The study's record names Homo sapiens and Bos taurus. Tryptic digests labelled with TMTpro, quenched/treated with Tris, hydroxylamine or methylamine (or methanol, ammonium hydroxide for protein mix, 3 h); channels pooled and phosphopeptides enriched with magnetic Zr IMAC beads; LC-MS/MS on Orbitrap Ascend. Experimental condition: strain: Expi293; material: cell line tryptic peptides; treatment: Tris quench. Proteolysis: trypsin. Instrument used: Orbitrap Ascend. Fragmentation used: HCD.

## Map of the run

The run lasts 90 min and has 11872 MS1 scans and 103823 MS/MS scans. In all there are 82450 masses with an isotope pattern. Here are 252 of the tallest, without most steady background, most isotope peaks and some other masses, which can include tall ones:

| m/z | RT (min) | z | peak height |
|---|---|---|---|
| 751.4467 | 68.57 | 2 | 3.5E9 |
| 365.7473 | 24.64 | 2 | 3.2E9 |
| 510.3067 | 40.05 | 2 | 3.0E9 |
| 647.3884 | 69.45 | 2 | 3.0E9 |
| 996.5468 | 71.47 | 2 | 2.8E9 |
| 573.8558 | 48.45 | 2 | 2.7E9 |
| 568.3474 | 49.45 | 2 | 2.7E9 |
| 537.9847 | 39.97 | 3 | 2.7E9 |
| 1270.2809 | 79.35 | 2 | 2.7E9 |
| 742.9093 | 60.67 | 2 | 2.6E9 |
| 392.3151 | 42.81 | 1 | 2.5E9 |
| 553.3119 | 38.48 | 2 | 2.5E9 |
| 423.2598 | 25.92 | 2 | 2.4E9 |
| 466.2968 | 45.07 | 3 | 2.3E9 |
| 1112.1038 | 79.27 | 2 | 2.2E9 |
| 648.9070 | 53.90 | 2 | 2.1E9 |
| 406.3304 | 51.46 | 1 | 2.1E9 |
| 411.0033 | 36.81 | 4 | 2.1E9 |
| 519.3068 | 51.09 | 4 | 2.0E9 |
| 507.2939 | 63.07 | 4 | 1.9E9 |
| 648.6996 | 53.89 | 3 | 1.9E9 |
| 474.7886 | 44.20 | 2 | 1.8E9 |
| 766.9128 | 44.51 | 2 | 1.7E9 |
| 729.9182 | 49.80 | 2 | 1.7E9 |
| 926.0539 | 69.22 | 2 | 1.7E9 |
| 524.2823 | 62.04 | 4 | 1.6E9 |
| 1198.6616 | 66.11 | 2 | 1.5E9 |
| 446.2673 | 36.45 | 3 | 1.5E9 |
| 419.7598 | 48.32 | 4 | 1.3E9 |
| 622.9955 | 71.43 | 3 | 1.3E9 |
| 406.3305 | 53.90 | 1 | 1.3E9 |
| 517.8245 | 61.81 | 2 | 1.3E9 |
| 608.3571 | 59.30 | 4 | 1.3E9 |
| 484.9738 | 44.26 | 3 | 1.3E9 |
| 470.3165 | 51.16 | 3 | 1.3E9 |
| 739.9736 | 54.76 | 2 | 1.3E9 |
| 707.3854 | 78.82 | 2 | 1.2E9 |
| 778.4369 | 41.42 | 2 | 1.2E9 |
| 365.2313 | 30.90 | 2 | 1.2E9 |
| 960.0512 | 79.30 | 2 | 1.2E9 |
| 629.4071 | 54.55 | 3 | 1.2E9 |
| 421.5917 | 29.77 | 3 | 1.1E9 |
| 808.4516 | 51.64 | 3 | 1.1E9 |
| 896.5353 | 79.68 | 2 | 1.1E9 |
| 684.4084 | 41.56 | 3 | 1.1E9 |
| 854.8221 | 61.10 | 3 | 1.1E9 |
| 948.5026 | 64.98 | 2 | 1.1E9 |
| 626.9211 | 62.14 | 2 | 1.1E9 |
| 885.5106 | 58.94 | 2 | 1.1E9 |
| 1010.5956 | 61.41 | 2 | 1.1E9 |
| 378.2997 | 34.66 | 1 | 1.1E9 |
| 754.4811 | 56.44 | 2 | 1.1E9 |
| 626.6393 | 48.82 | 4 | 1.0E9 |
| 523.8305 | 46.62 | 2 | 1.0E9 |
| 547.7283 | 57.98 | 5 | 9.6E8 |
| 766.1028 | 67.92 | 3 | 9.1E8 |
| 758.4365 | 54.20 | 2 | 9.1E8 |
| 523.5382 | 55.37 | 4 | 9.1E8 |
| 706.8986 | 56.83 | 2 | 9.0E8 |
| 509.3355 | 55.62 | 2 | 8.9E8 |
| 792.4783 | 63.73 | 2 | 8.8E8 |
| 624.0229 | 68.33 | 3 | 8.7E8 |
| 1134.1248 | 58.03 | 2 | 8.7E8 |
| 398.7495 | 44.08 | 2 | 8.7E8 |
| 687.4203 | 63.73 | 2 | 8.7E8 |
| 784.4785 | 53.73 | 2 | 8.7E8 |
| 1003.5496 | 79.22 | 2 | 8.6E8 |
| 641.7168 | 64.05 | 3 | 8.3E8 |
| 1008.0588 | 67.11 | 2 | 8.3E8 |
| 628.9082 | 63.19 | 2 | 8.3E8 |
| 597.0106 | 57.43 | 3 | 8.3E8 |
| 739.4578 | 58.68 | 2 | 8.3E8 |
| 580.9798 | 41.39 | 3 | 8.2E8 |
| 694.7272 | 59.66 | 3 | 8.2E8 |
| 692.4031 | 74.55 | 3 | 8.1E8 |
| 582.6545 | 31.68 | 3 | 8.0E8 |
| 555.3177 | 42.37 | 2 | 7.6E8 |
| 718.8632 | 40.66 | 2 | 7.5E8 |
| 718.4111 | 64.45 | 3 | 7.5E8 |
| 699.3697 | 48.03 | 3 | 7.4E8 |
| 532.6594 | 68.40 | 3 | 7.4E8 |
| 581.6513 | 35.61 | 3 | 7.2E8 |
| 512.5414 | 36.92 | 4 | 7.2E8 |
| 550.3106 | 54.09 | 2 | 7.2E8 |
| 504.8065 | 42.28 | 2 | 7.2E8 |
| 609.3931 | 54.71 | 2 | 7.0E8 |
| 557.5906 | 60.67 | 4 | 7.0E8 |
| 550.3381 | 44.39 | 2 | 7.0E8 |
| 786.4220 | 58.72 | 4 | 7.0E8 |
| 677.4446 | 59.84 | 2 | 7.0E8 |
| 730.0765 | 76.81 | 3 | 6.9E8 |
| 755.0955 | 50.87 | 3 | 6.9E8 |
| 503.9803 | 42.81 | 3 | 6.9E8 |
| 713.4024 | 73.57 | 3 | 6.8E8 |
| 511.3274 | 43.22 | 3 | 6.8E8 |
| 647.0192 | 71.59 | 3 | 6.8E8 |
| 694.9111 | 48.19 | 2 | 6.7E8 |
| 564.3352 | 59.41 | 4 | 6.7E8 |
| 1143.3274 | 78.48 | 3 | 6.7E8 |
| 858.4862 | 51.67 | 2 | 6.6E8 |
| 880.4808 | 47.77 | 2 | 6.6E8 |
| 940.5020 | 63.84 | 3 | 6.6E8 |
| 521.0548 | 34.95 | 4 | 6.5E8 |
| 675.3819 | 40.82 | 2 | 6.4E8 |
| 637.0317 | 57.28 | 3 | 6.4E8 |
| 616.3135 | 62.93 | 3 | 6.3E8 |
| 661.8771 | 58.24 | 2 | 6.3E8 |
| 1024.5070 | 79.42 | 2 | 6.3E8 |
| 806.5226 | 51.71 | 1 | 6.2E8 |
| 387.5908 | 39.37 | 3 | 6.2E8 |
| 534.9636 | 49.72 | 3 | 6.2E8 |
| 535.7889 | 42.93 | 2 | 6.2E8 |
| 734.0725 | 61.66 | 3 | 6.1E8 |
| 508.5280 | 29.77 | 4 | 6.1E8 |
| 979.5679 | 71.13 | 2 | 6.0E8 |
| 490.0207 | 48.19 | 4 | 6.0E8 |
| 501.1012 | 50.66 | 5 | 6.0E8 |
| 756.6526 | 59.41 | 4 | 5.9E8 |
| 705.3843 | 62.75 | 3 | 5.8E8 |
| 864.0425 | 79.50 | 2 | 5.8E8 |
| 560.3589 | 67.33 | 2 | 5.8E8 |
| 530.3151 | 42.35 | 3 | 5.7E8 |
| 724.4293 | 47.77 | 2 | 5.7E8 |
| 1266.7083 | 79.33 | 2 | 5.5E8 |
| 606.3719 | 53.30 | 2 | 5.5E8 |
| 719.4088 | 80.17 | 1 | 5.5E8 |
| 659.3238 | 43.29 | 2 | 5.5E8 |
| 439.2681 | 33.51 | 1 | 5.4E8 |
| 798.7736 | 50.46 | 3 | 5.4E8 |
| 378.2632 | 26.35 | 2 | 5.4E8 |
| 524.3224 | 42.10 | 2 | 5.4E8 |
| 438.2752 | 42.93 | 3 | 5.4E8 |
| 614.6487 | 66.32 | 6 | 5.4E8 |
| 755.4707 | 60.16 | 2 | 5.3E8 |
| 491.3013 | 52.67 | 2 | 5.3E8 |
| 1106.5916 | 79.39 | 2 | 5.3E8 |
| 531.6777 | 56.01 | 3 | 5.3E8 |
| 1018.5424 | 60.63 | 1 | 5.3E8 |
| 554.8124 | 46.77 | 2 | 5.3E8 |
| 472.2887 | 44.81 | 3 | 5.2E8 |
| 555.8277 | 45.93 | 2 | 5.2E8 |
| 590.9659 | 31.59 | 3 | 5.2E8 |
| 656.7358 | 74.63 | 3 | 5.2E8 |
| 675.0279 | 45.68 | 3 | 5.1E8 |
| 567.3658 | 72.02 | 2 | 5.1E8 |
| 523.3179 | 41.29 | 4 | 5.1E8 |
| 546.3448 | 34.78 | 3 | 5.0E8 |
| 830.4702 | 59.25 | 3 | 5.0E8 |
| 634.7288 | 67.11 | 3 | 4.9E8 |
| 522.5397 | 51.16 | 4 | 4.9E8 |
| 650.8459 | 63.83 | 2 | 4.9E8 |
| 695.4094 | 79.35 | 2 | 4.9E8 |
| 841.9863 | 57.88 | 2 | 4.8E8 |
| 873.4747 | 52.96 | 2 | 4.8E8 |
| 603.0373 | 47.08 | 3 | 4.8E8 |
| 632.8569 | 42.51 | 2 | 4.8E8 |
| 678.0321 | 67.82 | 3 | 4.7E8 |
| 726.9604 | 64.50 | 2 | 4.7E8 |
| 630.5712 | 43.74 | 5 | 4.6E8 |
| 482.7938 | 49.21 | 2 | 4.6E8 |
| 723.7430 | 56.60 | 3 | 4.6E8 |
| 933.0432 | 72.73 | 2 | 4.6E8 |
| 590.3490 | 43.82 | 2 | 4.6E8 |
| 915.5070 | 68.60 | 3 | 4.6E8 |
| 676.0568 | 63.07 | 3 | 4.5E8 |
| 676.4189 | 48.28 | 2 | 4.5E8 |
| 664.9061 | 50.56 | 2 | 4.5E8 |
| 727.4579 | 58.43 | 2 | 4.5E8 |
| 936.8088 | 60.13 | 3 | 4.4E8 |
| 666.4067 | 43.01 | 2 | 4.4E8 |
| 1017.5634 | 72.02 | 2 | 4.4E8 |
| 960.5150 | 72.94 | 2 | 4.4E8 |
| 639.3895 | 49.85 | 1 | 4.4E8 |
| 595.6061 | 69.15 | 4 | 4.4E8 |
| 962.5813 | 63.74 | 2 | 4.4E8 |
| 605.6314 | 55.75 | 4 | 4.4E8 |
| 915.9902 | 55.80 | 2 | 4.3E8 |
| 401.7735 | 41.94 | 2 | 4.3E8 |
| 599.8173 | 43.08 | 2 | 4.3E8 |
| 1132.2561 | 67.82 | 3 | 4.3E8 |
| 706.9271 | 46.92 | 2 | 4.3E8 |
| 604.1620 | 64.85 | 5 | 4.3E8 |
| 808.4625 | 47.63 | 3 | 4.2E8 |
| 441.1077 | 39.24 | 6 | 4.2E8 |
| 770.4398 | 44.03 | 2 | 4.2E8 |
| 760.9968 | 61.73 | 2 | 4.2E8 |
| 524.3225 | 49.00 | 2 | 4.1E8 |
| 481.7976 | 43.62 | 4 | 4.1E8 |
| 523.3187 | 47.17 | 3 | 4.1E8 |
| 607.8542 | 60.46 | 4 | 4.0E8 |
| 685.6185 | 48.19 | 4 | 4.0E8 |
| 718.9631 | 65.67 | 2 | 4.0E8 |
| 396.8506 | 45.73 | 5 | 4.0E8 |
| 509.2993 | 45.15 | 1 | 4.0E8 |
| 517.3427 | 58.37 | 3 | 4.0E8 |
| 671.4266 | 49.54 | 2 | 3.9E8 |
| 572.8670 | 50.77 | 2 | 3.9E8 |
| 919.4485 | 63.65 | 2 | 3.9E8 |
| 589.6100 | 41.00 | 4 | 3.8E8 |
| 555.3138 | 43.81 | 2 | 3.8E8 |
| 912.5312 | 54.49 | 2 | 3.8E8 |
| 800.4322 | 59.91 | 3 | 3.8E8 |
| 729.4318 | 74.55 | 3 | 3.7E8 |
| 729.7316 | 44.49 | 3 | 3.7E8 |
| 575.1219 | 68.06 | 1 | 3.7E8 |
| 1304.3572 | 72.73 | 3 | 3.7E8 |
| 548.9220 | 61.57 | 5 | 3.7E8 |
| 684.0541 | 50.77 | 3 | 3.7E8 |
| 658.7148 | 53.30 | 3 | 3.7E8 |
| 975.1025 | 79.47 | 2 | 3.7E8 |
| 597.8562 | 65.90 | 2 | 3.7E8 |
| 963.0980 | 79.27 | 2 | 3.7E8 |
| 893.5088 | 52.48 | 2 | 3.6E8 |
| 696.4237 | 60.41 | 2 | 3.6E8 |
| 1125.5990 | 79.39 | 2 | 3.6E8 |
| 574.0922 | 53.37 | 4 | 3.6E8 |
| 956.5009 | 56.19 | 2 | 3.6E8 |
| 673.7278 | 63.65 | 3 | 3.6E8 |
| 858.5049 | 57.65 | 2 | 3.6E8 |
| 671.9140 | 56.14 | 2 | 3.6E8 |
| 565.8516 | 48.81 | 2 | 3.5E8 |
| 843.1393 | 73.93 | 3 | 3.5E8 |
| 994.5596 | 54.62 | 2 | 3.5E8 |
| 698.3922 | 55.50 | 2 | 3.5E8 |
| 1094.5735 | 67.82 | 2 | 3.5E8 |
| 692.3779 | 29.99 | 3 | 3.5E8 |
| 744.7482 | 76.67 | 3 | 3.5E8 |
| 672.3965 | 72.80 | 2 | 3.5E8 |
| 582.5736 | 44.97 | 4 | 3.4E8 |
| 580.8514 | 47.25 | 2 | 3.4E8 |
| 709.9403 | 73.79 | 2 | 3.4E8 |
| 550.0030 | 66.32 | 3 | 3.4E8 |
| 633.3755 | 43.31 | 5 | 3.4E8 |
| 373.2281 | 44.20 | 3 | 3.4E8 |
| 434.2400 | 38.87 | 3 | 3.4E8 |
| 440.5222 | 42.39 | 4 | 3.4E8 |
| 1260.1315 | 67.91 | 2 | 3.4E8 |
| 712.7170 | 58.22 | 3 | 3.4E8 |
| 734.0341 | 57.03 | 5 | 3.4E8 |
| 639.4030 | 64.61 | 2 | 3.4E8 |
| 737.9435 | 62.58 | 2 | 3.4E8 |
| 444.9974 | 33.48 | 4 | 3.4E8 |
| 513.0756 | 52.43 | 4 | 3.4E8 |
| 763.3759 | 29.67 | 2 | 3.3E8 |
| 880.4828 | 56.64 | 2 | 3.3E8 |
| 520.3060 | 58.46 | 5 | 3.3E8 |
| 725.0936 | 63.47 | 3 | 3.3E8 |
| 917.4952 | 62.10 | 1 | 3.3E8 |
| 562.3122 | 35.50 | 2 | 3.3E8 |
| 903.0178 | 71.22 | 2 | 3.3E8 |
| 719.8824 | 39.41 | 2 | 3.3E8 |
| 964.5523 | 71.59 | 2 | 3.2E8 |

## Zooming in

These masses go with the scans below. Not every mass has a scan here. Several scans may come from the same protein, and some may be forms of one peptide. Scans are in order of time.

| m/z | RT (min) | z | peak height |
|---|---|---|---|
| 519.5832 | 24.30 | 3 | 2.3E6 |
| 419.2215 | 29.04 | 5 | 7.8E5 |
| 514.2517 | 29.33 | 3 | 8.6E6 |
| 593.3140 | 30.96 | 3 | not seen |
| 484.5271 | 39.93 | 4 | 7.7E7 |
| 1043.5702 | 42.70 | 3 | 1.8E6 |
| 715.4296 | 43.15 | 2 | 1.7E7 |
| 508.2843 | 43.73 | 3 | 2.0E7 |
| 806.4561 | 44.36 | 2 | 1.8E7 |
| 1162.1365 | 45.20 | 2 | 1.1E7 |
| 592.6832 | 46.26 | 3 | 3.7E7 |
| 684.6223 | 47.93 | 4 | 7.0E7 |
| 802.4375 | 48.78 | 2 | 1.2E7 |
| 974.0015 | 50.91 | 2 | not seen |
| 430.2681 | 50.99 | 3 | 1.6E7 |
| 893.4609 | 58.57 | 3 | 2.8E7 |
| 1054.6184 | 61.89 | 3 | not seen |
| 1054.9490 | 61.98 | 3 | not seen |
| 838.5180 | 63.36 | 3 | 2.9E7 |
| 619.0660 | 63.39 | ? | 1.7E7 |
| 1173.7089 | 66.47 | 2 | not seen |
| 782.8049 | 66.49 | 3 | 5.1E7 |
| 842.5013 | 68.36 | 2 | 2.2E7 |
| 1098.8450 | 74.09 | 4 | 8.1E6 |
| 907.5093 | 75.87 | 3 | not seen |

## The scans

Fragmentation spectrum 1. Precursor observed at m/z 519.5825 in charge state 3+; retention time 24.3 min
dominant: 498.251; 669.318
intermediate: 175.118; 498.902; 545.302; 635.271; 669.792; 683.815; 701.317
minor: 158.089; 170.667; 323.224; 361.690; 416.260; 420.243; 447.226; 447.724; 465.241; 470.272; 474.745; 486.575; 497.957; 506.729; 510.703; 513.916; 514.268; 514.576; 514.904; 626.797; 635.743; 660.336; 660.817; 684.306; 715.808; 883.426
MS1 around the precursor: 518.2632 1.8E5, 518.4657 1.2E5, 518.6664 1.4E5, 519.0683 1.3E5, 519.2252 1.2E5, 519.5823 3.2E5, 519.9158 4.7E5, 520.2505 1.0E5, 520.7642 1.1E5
Likeliest peptide: (tmtpro)-C(cam)REM(ox)DEQIR 0.99
From: Isoform 2 of Tropomyosin alpha-3 chain (TPM3, P06753-2) (or a close relative)
Peak assignments: 158.089 -> y1-NH3, 175.118 -> y1, 416.260 -> y3, 465.241 -> b1, 498.251 -> precursor-CH4SO(3+), 506.729 -> b5(2+), 513.916 -> precursor-NH3(3+), 545.302 -> y4, 635.271 -> b7(2+), 660.336 -> y5

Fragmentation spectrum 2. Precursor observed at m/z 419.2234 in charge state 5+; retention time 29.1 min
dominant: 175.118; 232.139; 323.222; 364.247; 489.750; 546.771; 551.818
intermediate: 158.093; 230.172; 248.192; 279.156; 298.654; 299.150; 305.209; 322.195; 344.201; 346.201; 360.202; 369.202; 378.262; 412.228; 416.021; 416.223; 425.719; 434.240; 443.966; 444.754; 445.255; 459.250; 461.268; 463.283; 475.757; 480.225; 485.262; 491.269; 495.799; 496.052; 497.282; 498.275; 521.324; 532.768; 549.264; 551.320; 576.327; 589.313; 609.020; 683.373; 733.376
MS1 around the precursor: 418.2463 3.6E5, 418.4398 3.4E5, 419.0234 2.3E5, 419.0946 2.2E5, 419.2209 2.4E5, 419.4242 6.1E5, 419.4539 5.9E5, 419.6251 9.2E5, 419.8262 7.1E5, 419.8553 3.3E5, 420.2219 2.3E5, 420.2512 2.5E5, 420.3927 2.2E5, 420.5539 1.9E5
Likeliest peptide: unknown

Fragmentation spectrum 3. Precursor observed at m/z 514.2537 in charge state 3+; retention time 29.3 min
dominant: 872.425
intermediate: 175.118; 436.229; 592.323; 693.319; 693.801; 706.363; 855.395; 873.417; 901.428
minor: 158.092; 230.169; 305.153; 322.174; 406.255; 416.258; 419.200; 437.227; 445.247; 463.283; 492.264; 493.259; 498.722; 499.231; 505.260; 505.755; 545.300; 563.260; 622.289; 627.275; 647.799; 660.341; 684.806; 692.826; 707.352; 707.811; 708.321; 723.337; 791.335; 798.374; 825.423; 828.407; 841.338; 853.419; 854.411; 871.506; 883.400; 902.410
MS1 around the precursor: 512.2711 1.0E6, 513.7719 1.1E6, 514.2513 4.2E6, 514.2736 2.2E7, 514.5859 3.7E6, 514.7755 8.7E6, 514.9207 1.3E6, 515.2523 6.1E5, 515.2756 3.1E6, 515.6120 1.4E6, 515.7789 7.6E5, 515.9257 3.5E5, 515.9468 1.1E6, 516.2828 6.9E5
Compared with scan 1, this peptide measures about 15.99 Da lighter. Recurring here: scan 1's y1, y3, y4 and y5. Moved by the same mass, divided by the ion's charge: scan 1's b7(2+) to 627.275.
Likeliest peptide: (tmtpro)-C(cam)REMDEQIR 0.90
From: Isoform 2 of Tropomyosin alpha-3 chain (TPM3, P06753-2) (or a close relative)
Peak assignments: 158.092 -> y1-NH3, 175.118 -> y1, 416.258 -> y3, 498.722 -> b5(2+), 545.300 -> y4, 563.260 -> b6(2+), 627.275 -> b7(2+), 660.341 -> y5, 902.410 -> y7-H2O

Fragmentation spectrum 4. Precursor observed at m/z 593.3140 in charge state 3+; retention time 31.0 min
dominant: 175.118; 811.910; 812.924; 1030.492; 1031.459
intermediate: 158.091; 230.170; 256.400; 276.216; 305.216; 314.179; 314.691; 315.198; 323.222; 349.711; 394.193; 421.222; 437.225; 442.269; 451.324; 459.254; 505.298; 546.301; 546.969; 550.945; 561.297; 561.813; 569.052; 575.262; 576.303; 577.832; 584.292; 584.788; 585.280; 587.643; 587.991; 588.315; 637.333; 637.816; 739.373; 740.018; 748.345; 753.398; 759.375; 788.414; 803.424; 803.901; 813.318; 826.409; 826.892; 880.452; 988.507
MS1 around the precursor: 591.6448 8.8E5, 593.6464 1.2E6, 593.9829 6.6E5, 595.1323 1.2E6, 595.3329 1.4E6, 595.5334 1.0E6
Likeliest peptide: (tmtpro)-AEERAELSEGQVR 0.35
From: a variant or close relative of Isoform 2 of Tropomyosin alpha-3 chain (TPM3, P06753-2), if the peptide is right
Peak assignments: 158.091 -> y1-NH3, 175.118 -> y1, 305.216 -> intact tag, 505.298 -> b2, 587.643 -> precursor-NH3(3+), 588.315 -> y5, 637.333 -> y11(2+), 788.414 -> y7, 988.507 -> y9

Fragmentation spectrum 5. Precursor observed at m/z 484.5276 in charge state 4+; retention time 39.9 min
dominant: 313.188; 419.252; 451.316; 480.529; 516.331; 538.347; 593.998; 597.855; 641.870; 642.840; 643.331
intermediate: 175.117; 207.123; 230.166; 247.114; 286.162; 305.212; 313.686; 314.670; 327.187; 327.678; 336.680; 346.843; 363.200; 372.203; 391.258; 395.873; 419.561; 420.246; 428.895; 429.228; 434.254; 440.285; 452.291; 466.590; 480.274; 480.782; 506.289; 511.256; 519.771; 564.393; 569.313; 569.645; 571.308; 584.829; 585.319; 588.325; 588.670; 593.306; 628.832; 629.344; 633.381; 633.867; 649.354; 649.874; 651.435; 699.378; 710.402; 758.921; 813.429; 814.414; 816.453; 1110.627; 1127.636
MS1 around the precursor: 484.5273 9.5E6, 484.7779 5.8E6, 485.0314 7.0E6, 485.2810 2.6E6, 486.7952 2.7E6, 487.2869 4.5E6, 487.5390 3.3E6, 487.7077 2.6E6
Likeliest peptide: (tmtpro)-NPHNDRFVLSK(tmtpro) 0.99
From: Transketolase (TKT, P29401)
Peak assignments: 305.212 -> intact tag, 327.187 -> b3(2+), 391.258 -> a1, 395.873 -> b7(3+), 419.252 -> b1, 428.895 -> b8(3+), 429.228 -> b8(3+)+i, 440.285 -> y5-H2O(2+), 451.316 -> y1, 466.590 -> b9(3+), 480.274 -> precursor-NH3(4+), 480.529 -> precursor-NH3(4+)+i, 480.782 -> precursor-NH3(4+)+2i, 506.289 -> y10(3+), 511.256 -> b6-NH3(2+), 519.771 -> b6(2+), 538.347 -> y2, 593.306 -> b7(2+), 641.870 -> y8(2+), 642.840 -> b8(2+), 651.435 -> y3, 699.378 -> b9(2+), 710.402 -> y9(2+), 758.921 -> y10(2+)

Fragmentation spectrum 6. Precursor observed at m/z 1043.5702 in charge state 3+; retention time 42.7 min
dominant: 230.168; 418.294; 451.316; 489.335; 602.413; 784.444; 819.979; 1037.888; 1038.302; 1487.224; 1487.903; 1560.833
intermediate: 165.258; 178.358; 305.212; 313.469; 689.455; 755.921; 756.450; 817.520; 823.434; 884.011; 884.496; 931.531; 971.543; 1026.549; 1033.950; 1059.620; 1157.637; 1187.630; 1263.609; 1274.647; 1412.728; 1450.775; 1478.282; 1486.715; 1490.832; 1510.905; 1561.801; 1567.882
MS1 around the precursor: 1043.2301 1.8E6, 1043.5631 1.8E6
Likeliest peptide: (tmtpro)-LALSQNQQSSGAAGPTGK(tmtpro)NEEK(tmtpro) at M+1 0.98
From: Luc7-like protein 3 (LUC7L3, O95232)
Peak assignments: 305.212 -> intact tag, 418.294 -> b1, 451.316 -> y1, 489.335 -> b2, 602.413 -> b3, 689.455 -> b4, 784.444 -> y9(2+), 817.520 -> b5, 819.979 -> y10(2+), 823.434 -> y4, 884.011 -> y12(2+), 1026.549 -> y15-NH3(2+), 1059.620 -> b7, 1560.833 -> b13, 1567.882 -> y9

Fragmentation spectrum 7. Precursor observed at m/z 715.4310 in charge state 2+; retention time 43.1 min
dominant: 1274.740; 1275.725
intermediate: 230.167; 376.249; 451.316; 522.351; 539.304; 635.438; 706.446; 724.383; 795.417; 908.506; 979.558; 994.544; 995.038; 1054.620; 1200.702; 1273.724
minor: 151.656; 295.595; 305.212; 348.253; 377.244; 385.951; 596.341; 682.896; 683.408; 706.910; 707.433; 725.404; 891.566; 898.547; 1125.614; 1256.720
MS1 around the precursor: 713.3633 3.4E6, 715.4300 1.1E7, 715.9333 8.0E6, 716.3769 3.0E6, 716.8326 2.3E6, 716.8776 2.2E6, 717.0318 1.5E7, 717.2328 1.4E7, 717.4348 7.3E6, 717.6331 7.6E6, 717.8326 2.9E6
Likeliest peptide: (tmtpro)-AYGQALAK(tmtpro) 0.99
From: Transketolase (TKT, P29401)
Peak assignments: 305.212 -> intact tag, 348.253 -> a1, 376.249 -> b1, 451.316 -> y1, 522.351 -> y2, 539.304 -> b2, 596.341 -> b3, 635.438 -> y3, 706.910 -> precursor-NH3(2+), 724.383 -> b4, 795.417 -> b5, 891.566 -> y6, 908.506 -> b6, 979.558 -> b7, 1054.620 -> y7

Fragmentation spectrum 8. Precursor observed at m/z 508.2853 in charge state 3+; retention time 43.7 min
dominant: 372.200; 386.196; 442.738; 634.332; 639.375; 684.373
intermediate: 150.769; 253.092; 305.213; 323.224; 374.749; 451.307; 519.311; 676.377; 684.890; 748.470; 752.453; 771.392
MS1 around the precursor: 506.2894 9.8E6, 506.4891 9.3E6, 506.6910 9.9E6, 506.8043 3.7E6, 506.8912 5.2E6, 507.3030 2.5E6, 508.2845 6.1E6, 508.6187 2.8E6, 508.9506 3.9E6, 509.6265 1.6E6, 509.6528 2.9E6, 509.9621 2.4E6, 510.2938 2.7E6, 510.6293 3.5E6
Likeliest peptide: (tmtpro)-VDDHLMGK(tmtpro) 0.99
From: Luc7-like protein 3 (LUC7L3, O95232)
Peak assignments: 253.092 -> int. DH, 305.213 -> intact tag, 386.196 -> b4(2+), 442.738 -> b5(2+), 451.307 -> y1, 519.311 -> b2, 634.332 -> b3, 639.375 -> y3, 752.453 -> y4, 771.392 -> b4

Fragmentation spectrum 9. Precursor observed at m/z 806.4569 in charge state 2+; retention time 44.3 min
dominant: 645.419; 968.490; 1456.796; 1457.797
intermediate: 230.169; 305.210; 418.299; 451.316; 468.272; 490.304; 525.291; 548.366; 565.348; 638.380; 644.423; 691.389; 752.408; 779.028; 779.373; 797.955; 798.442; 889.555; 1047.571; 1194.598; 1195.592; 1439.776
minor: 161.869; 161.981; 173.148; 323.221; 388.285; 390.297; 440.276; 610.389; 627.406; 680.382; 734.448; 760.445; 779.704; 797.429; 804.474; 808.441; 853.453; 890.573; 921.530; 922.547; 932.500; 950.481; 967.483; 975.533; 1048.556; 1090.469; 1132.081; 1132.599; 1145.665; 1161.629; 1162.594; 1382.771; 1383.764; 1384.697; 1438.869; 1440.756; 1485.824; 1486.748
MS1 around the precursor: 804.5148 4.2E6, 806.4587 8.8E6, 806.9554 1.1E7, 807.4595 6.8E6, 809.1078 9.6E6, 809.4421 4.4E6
Likeliest peptide: (tmtpro)-IGTDIQDNK(tmtpro) 0.90
From: Farnesyl pyrophosphate synthase (FDPS, P14324)
Peak assignments: 305.210 -> intact tag, 390.297 -> a1, 418.299 -> b1, 451.316 -> y1, 548.366 -> a3, 680.382 -> y3, 691.389 -> b4, 797.955 -> precursor-NH3(2+), 804.474 -> b5, 808.441 -> y4, 921.530 -> y5, 1047.571 -> b7, 1161.629 -> b8, 1194.598 -> y8, 1195.592 -> y8+i
Probable second peptide in the scan: (tmtpro)-YGINTDPPK(tmtpro), charge 2, m/z 806.96; its peaks: 638.380 -> b3, 645.419 -> y3, 760.445 -> y4, 968.490 -> b6, 975.533 -> y6, 1162.594 -> b8

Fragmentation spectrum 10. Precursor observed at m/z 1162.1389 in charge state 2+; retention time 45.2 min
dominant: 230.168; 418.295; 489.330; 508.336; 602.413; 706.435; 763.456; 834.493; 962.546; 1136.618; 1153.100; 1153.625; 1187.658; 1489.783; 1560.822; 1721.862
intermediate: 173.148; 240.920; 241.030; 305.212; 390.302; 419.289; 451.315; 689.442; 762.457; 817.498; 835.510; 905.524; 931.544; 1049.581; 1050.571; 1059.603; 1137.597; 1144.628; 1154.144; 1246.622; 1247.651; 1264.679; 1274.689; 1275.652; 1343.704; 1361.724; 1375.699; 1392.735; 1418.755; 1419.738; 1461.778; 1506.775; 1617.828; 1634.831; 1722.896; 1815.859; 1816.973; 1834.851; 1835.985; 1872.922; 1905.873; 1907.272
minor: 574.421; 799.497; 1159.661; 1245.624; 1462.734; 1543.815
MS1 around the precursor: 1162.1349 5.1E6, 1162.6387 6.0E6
Likeliest peptide: (tmtpro)-LALSQNQQSSGAAGPTGK(tmtpro) 0.99
From: Luc7-like protein 3 (LUC7L3, O95232)
Peak assignments: 305.212 -> intact tag, 390.302 -> a1, 418.295 -> b1, 451.315 -> y1, 489.330 -> b2, 508.336 -> y2, 574.421 -> a3, 602.413 -> b3, 689.442 -> b4, 706.435 -> y4, 763.456 -> y5, 799.497 -> b5-H2O, 817.498 -> b5, 834.493 -> y6, 905.524 -> y7, 931.544 -> b6, 962.546 -> y8, 1049.581 -> y9, 1059.603 -> b7, 1136.618 -> y10, 1153.625 -> precursor-NH3(2+), 1159.661 -> a8, 1187.658 -> b8, 1247.651 -> y11-NH3, 1264.679 -> y11, 1274.689 -> b9, 1343.704 -> b10-H2O, 1361.724 -> b10, 1375.699 -> y12-NH3, 1392.735 -> y12, 1418.755 -> b11, 1461.778 -> a12, 1489.783 -> b12, 1506.775 -> y13, 1560.822 -> b13, 1617.828 -> b14, 1634.831 -> y14, 1721.862 -> y15

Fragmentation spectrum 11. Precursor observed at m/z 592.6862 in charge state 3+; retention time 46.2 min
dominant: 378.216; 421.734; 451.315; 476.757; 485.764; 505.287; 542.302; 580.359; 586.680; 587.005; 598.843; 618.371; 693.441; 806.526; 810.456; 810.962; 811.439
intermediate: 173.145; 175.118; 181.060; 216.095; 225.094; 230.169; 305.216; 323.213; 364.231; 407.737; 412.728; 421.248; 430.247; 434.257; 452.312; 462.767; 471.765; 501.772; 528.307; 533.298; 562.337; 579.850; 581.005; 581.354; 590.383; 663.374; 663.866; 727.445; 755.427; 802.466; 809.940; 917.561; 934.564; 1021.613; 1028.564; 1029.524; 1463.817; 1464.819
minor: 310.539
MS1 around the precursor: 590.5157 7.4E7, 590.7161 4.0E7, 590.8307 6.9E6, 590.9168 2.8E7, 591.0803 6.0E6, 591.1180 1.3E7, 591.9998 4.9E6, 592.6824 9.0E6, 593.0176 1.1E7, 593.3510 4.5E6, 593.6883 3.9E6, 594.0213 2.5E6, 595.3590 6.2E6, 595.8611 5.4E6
Likeliest peptide: (tmtpro)-EAIHSQLLEK(tmtpro) 0.99
From: Prefoldin subunit 1 (PFDN1, O60925)
Peak assignments: 216.095 -> int. SQ, 225.094 -> int. HS, 378.216 -> b4(2+), 412.728 -> b5-H2O(2+), 421.734 -> b5(2+), 434.257 -> b1, 451.315 -> y1, 476.757 -> b6-H2O(2+), 485.764 -> b6(2+), 505.287 -> b2, 533.298 -> b7-H2O(2+), 542.302 -> b7(2+), 562.337 -> y2-H2O, 579.850 -> y7(2+), 580.359 -> y2, 586.680 -> precursor-H2O(3+), 587.005 -> precursor-NH3(3+), 590.383 -> a3, 598.843 -> b8(2+), 618.371 -> b3, 663.374 -> b9(2+), 693.441 -> y3, 755.427 -> b4, 806.526 -> y4, 917.561 -> y5-NH3, 934.564 -> y5, 1021.613 -> y6

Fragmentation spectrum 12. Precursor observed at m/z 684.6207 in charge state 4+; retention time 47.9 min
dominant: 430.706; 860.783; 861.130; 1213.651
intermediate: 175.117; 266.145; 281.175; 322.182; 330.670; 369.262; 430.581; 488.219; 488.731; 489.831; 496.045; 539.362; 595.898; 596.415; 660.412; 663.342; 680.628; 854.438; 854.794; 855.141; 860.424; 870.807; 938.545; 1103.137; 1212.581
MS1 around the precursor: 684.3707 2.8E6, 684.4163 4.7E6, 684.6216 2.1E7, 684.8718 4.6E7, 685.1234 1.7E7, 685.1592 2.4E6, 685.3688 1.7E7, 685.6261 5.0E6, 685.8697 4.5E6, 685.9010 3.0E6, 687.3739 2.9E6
Likeliest peptide: (tmtpro)-K(tmtpro)IQVLQQQADDAEERAER 0.90
From: Isoform 2 of Tropomyosin alpha-3 chain (TPM3, P06753-2) (or a close relative)
Peak assignments: 175.117 -> y1, 266.145 -> y4(2+), 330.670 -> y5(2+), 369.262 -> b1(2+), 430.706 -> y7(2+), 488.219 -> y8(2+), 489.831 -> b3(2+), 539.362 -> b4(2+), 595.898 -> b5(2+), 860.424 -> y7, 938.545 -> b11(2+)

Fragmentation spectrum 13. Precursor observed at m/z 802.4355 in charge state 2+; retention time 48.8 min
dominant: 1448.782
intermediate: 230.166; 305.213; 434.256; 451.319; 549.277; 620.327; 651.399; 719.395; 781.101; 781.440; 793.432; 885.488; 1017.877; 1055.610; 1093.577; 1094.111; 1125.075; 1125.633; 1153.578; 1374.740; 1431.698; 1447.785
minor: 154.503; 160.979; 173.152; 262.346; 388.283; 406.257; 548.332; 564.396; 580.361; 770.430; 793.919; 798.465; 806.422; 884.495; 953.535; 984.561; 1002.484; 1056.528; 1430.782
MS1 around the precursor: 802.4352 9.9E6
Likeliest peptide: (tmtpro)-EDAVSFAEK(tmtpro) 0.99
From: NADH dehydrogenase [ubiquinone] iron-sulfur protein 4, mitochondrial (NDUFS4, O43181)
Peak assignments: 305.213 -> intact tag, 406.257 -> a1, 434.256 -> b1, 451.319 -> y1, 549.277 -> b2, 580.361 -> y2, 620.327 -> b3, 651.399 -> y3, 719.395 -> b4, 781.440 -> y4-NH3, 793.432 -> precursor-H2O(2+), 793.919 -> precursor-NH3(2+), 798.465 -> y4, 806.422 -> b5, 885.488 -> y5, 984.561 -> y6, 1055.610 -> y7, 1153.578 -> b8

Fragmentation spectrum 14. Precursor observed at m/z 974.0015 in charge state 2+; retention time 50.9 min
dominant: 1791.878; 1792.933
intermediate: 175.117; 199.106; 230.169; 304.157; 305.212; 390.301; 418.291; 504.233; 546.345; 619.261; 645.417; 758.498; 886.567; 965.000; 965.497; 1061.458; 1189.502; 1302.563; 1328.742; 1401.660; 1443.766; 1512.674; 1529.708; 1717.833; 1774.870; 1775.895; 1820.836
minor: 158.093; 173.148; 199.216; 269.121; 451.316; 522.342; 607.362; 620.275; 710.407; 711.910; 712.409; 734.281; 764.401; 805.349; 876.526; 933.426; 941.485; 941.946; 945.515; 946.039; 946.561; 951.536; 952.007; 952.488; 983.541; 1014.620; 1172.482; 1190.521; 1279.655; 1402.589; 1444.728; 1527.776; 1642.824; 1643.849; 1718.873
Likeliest peptide: (tmtpro)-IQVLQQQADDAEER 0.99
From: Isoform 2 of Tropomyosin alpha-3 chain (TPM3, P06753-2) (or a close relative)
Peak assignments: 158.093 -> y1-NH3, 175.117 -> y1, 304.157 -> y2, 305.212 -> intact tag, 390.301 -> a1, 418.291 -> b1, 504.233 -> y4, 546.345 -> b2, 619.261 -> y5, 645.417 -> b3, 734.281 -> y6, 758.498 -> b4, 886.567 -> b5, 965.000 -> precursor-H2O(2+), 965.497 -> precursor-NH3(2+), 1014.620 -> b6, 1061.458 -> y9, 1172.482 -> y10-NH3, 1189.502 -> y10, 1302.563 -> y11, 1328.742 -> b9, 1401.660 -> y12, 1443.766 -> b10, 1512.674 -> y13-NH3, 1529.708 -> y13, 1643.849 -> b12

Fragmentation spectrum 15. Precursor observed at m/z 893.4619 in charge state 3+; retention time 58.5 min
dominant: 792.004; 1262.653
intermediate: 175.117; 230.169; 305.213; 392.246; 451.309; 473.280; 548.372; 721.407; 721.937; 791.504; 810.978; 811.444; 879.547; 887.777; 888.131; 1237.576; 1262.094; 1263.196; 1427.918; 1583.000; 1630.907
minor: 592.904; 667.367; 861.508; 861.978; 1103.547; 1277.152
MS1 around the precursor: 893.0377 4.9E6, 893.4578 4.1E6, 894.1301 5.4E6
Likeliest peptide: (tmtpro)-TFNIK(tmtpro)NDFTEEEEAQVR 0.75
From: S-phase kinase-associated protein 1 (SKP1, P63208), if the peptide is right
Peak assignments: 175.117 -> y1, 305.213 -> intact tag, 473.280 -> y4, 667.367 -> b3, 721.407 -> b7(2+), 887.777 -> precursor-NH3(3+), 1103.547 -> b13(2+), 1237.576 -> y10

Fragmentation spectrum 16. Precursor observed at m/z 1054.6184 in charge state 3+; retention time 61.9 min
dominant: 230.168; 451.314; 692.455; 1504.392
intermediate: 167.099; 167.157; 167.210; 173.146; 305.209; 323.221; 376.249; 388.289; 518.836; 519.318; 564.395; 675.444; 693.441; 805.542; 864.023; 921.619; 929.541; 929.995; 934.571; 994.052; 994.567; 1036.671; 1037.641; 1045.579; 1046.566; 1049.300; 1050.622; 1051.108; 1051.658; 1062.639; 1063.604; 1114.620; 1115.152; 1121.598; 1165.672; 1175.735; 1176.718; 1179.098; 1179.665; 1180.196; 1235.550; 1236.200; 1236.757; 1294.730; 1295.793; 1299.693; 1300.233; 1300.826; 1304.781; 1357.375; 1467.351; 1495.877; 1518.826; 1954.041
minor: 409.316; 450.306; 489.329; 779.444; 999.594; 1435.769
Likeliest peptide: (tmtpro)-ALK(tmtpro)DEEK(tmtpro)MELQEIQLK(tmtpro) 0.99
From: Isoform 2 of Tropomyosin alpha-3 chain (TPM3, P06753-2) (or a close relative)
Peak assignments: 305.209 -> intact tag, 376.249 -> b1, 451.314 -> y1, 489.329 -> b2, 518.836 -> b4(2+), 564.395 -> y2, 675.444 -> y3-NH3, 692.455 -> y3, 805.542 -> y4, 864.023 -> b7(2+), 921.619 -> b3, 929.541 -> b8(2+), 934.571 -> y5, 994.052 -> b9(2+), 1036.671 -> b4, 1050.622 -> b10(2+), 1062.639 -> y6, 1063.604 -> y12(2+), 1114.620 -> b11(2+), 1175.735 -> y7, 1294.730 -> b6, 1304.781 -> y8

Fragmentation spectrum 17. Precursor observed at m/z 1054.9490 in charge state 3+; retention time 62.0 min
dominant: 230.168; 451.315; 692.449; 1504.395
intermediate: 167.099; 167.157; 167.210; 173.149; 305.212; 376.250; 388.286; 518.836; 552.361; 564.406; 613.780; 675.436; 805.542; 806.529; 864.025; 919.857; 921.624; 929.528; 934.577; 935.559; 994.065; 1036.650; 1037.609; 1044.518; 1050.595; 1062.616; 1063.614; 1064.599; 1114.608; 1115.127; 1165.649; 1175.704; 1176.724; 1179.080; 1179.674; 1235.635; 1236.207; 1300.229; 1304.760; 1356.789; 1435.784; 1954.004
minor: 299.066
Likeliest peptide: (tmtpro)-ALK(tmtpro)DEEK(tmtpro)MELQEIQLK(tmtpro) at M+1 0.70; (tmtpro)-ALK(tmtpro)DEEK(tmtpro)MELQ(deam)EIQLK(tmtpro) 0.20
The extra dalton could be deamidation or an isotope peak.
From: Isoform 2 of Tropomyosin alpha-3 chain (TPM3, P06753-2) (or a close relative)
Peak assignments (best match): 305.212 -> intact tag, 376.250 -> b1, 451.315 -> y1, 518.836 -> b4(2+), 564.406 -> y2, 675.436 -> y3-NH3, 692.449 -> y3, 805.542 -> y4, 864.025 -> b7(2+), 921.624 -> b3, 929.528 -> b8(2+), 934.577 -> y5, 994.065 -> b9(2+), 1036.650 -> b4, 1050.595 -> b10(2+), 1063.614 -> y12(2+), 1175.704 -> y7, 1304.760 -> y8, 1435.784 -> y9

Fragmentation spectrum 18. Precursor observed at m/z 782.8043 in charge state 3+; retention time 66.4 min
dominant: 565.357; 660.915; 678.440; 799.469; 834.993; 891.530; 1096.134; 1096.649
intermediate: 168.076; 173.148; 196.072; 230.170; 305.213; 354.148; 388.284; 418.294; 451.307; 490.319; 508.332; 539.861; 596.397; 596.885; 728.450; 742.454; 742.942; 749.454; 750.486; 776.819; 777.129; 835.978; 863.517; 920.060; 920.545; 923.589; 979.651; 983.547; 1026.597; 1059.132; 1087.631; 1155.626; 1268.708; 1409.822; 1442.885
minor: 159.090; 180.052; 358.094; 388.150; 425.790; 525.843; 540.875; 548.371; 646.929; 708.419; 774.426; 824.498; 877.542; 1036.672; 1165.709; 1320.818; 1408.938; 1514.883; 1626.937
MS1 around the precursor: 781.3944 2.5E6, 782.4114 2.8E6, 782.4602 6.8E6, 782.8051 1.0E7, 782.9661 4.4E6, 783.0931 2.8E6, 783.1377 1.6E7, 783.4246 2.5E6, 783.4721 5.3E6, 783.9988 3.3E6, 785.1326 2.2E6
Likeliest peptide: (tmtpro)-LK(tmtpro)EVLEYNAIGGK(tmtpro) 0.99
From: Farnesyl pyrophosphate synthase (FDPS, P14324)
Peak assignments: 305.213 -> intact tag, 418.294 -> b1, 490.319 -> b3(2+), 508.332 -> y2, 539.861 -> b4(2+), 565.357 -> y3, 596.397 -> b5(2+), 660.915 -> b6(2+), 678.440 -> y4, 742.454 -> b7(2+), 776.819 -> precursor-H2O(3+), 777.129 -> precursor-NH3(3+), 799.469 -> b8(2+), 834.993 -> b9(2+), 863.517 -> y6, 891.530 -> b10(2+), 920.060 -> b11(2+), 979.651 -> b3, 1026.597 -> y7, 1155.626 -> y8, 1268.708 -> y9, 1320.818 -> b6

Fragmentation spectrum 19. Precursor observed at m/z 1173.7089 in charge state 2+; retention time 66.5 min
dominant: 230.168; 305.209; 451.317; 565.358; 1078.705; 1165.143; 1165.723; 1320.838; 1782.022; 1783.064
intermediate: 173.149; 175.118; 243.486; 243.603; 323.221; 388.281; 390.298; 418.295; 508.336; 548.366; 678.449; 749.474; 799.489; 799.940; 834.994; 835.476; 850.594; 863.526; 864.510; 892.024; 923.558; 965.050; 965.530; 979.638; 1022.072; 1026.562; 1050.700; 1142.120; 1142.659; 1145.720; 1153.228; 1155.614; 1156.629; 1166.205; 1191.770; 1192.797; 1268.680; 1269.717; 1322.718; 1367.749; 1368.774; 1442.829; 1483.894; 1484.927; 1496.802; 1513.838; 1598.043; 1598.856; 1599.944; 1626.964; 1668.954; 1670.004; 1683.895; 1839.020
The same neutral mass as scan 18, at another charge and at about the same time. Shared peaks include scan 18's b3, b6, b9(2+), y2, y3, y4, y6 and y8.
Likeliest peptide: (tmtpro)-LK(tmtpro)EVLEYNAIGGK(tmtpro) 0.99
From: Farnesyl pyrophosphate synthase (FDPS, P14324)
Peak assignments: 390.298 -> a1, 418.295 -> b1, 451.317 -> y1, 508.336 -> y2, 565.358 -> y3, 678.449 -> y4, 749.474 -> y5, 799.489 -> b8(2+), 834.994 -> b9(2+), 850.594 -> b2, 863.526 -> y6, 965.050 -> y12(2+), 979.638 -> b3, 1078.705 -> b4, 1155.614 -> y8, 1191.770 -> b5, 1320.838 -> b6, 1367.749 -> y10, 1483.894 -> b7, 1496.802 -> y11, 1668.954 -> b9, 1782.022 -> b10

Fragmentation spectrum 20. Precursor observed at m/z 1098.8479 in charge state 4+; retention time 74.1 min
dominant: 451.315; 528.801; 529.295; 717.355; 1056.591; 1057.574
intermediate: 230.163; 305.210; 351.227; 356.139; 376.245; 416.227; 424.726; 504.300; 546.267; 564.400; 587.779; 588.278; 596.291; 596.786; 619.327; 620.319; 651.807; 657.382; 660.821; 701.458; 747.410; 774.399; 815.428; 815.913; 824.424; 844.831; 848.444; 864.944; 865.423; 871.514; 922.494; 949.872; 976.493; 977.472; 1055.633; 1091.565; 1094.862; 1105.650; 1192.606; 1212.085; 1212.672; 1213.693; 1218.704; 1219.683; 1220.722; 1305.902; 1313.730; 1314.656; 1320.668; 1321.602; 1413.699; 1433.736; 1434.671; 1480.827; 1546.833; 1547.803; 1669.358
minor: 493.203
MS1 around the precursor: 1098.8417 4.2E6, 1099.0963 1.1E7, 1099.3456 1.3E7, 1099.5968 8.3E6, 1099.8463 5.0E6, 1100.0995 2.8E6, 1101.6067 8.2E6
Likeliest peptide: (tmtpro)-AQDQTQDTQLITVDEK(tmtpro)LDITTLTGVPEEHIK(tmtpro) 0.90
From: NADH dehydrogenase [ubiquinone] iron-sulfur protein 4, mitochondrial (NDUFS4, O43181)
Peak assignments: 305.210 -> intact tag, 351.227 -> y3(2+), 376.245 -> b1, 451.315 -> y1, 493.203 -> int. PEEH, 504.300 -> b2, 528.801 -> y6(2+), 564.400 -> y2, 619.327 -> b3, 657.382 -> y9(2+), 701.458 -> y3, 747.410 -> b4, 848.444 -> b5, 871.514 -> y13(2+), 976.493 -> b6, 1056.591 -> y6, 1212.672 -> y8, 1313.730 -> y9, 1433.736 -> b10, 1546.833 -> b11

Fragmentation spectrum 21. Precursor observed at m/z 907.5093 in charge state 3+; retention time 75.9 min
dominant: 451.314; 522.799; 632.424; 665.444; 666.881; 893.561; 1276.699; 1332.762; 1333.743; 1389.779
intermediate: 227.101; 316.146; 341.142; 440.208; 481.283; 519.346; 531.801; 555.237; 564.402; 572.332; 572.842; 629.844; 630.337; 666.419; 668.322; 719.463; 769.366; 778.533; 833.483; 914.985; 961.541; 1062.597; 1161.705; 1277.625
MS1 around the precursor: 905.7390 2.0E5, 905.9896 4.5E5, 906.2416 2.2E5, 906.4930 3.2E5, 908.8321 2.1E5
Likeliest peptide: (tmtpro)-TILSNQTVDIPENVDINVK(tmtpro) 0.90
From: Large ribosomal subunit protein uL6 (G3N0T8, Bos taurus)
Peak assignments: 316.146 -> int. TVD, 341.142 -> int. PEN, 440.208 -> int. PENV, 451.314 -> y1, 519.346 -> b2, 555.237 -> int. PENVD, 632.424 -> b3, 668.322 -> int. PENVDI, 719.463 -> b4, 833.483 -> b5, 961.541 -> b6, 1062.597 -> b7, 1276.699 -> b9, 1389.779 -> b10

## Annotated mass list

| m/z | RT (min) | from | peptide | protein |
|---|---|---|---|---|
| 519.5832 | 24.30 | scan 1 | (tmtpro)-C(cam)REM(ox)DEQIR | TPM3 (or a close relative) |
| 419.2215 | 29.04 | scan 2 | unknown | - |
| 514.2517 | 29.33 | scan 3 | (tmtpro)-C(cam)REMDEQIR | TPM3 (or a close relative) |
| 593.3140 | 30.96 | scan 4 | (tmtpro)-AEERAELSEGQVR (only a guess) | a variant or close relative of TPM3, if the peptide is right |
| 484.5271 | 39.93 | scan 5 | (tmtpro)-NPHNDRFVLSK(tmtpro) | TKT |
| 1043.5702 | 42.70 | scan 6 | (tmtpro)-LALSQNQQSSGAAGPTGK(tmtpro)NEEK(tmtpro) at M+1 | LUC7L3 |
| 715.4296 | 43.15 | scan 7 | (tmtpro)-AYGQALAK(tmtpro) | TKT |
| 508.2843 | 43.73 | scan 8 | (tmtpro)-VDDHLMGK(tmtpro) | LUC7L3 |
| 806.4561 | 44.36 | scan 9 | (tmtpro)-IGTDIQDNK(tmtpro) | FDPS |
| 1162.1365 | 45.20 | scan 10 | (tmtpro)-LALSQNQQSSGAAGPTGK(tmtpro) | LUC7L3 |
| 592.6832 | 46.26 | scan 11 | (tmtpro)-EAIHSQLLEK(tmtpro) | PFDN1 |
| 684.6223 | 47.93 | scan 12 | (tmtpro)-K(tmtpro)IQVLQQQADDAEERAER | TPM3 (or a close relative) |
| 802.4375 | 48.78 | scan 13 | (tmtpro)-EDAVSFAEK(tmtpro) | NDUFS4 |
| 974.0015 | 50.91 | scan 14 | (tmtpro)-IQVLQQQADDAEER | TPM3 (or a close relative) |
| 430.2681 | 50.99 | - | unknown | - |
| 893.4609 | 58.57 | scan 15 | (tmtpro)-TFNIK(tmtpro)NDFTEEEEAQVR (uncertain) | SKP1, if the peptide is right |
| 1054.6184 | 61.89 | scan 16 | (tmtpro)-ALK(tmtpro)DEEK(tmtpro)MELQEIQLK(tmtpro) | TPM3 (or a close relative) |
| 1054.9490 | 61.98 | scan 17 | (tmtpro)-ALK(tmtpro)DEEK(tmtpro)MELQEIQLK(tmtpro) at M+1 (uncertain) | TPM3 (or a close relative) |
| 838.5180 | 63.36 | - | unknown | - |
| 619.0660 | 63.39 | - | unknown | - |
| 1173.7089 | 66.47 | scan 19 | (tmtpro)-LK(tmtpro)EVLEYNAIGGK(tmtpro) | FDPS |
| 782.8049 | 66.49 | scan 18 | (tmtpro)-LK(tmtpro)EVLEYNAIGGK(tmtpro) | FDPS |
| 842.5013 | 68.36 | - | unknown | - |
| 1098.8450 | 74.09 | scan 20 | (tmtpro)-AQDQTQDTQLITVDEK(tmtpro)LDITTLTGVPEEHIK(tmtpro) | NDUFS4 |
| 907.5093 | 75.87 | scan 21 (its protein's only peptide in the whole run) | (tmtpro)-TILSNQTVDIPENVDINVK(tmtpro) | Large ribosomal subunit protein uL6 (G3N0T8) (rests on one peptide) |

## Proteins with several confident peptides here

- Scans 1, 3, 12, 14, 16 and 17: 4 peptides of Isoform 2 of Tropomyosin alpha-3 chain (TPM3, P06753-2). These scans cover residues 13-30, 98-113 and 154-162 of its 248 residues. Each could also come from a close relative. Scan 4 may belong here too.
- Scans 5 and 7: 2 peptides of Transketolase (TKT, P29401). These scans cover residues 65-75 and 320-327 of its 623 residues.
- Scans 6, 8 and 10: 3 peptides of Luc7-like protein 3 (LUC7L3, O95232). These scans cover residues 107-128 and 208-215 of its 432 residues.
- Scans 9, 18 and 19: 2 peptides of Farnesyl pyrophosphate synthase (FDPS, P14324). These scans cover residues 111-123 and 324-332 of its 419 residues.
- Scans 13 and 20: 2 peptides of NADH dehydrogenase [ubiquinone] iron-sulfur protein 4, mitochondrial (NDUFS4, O43181). These scans cover residues 43-73 and 132-140 of its 175 residues.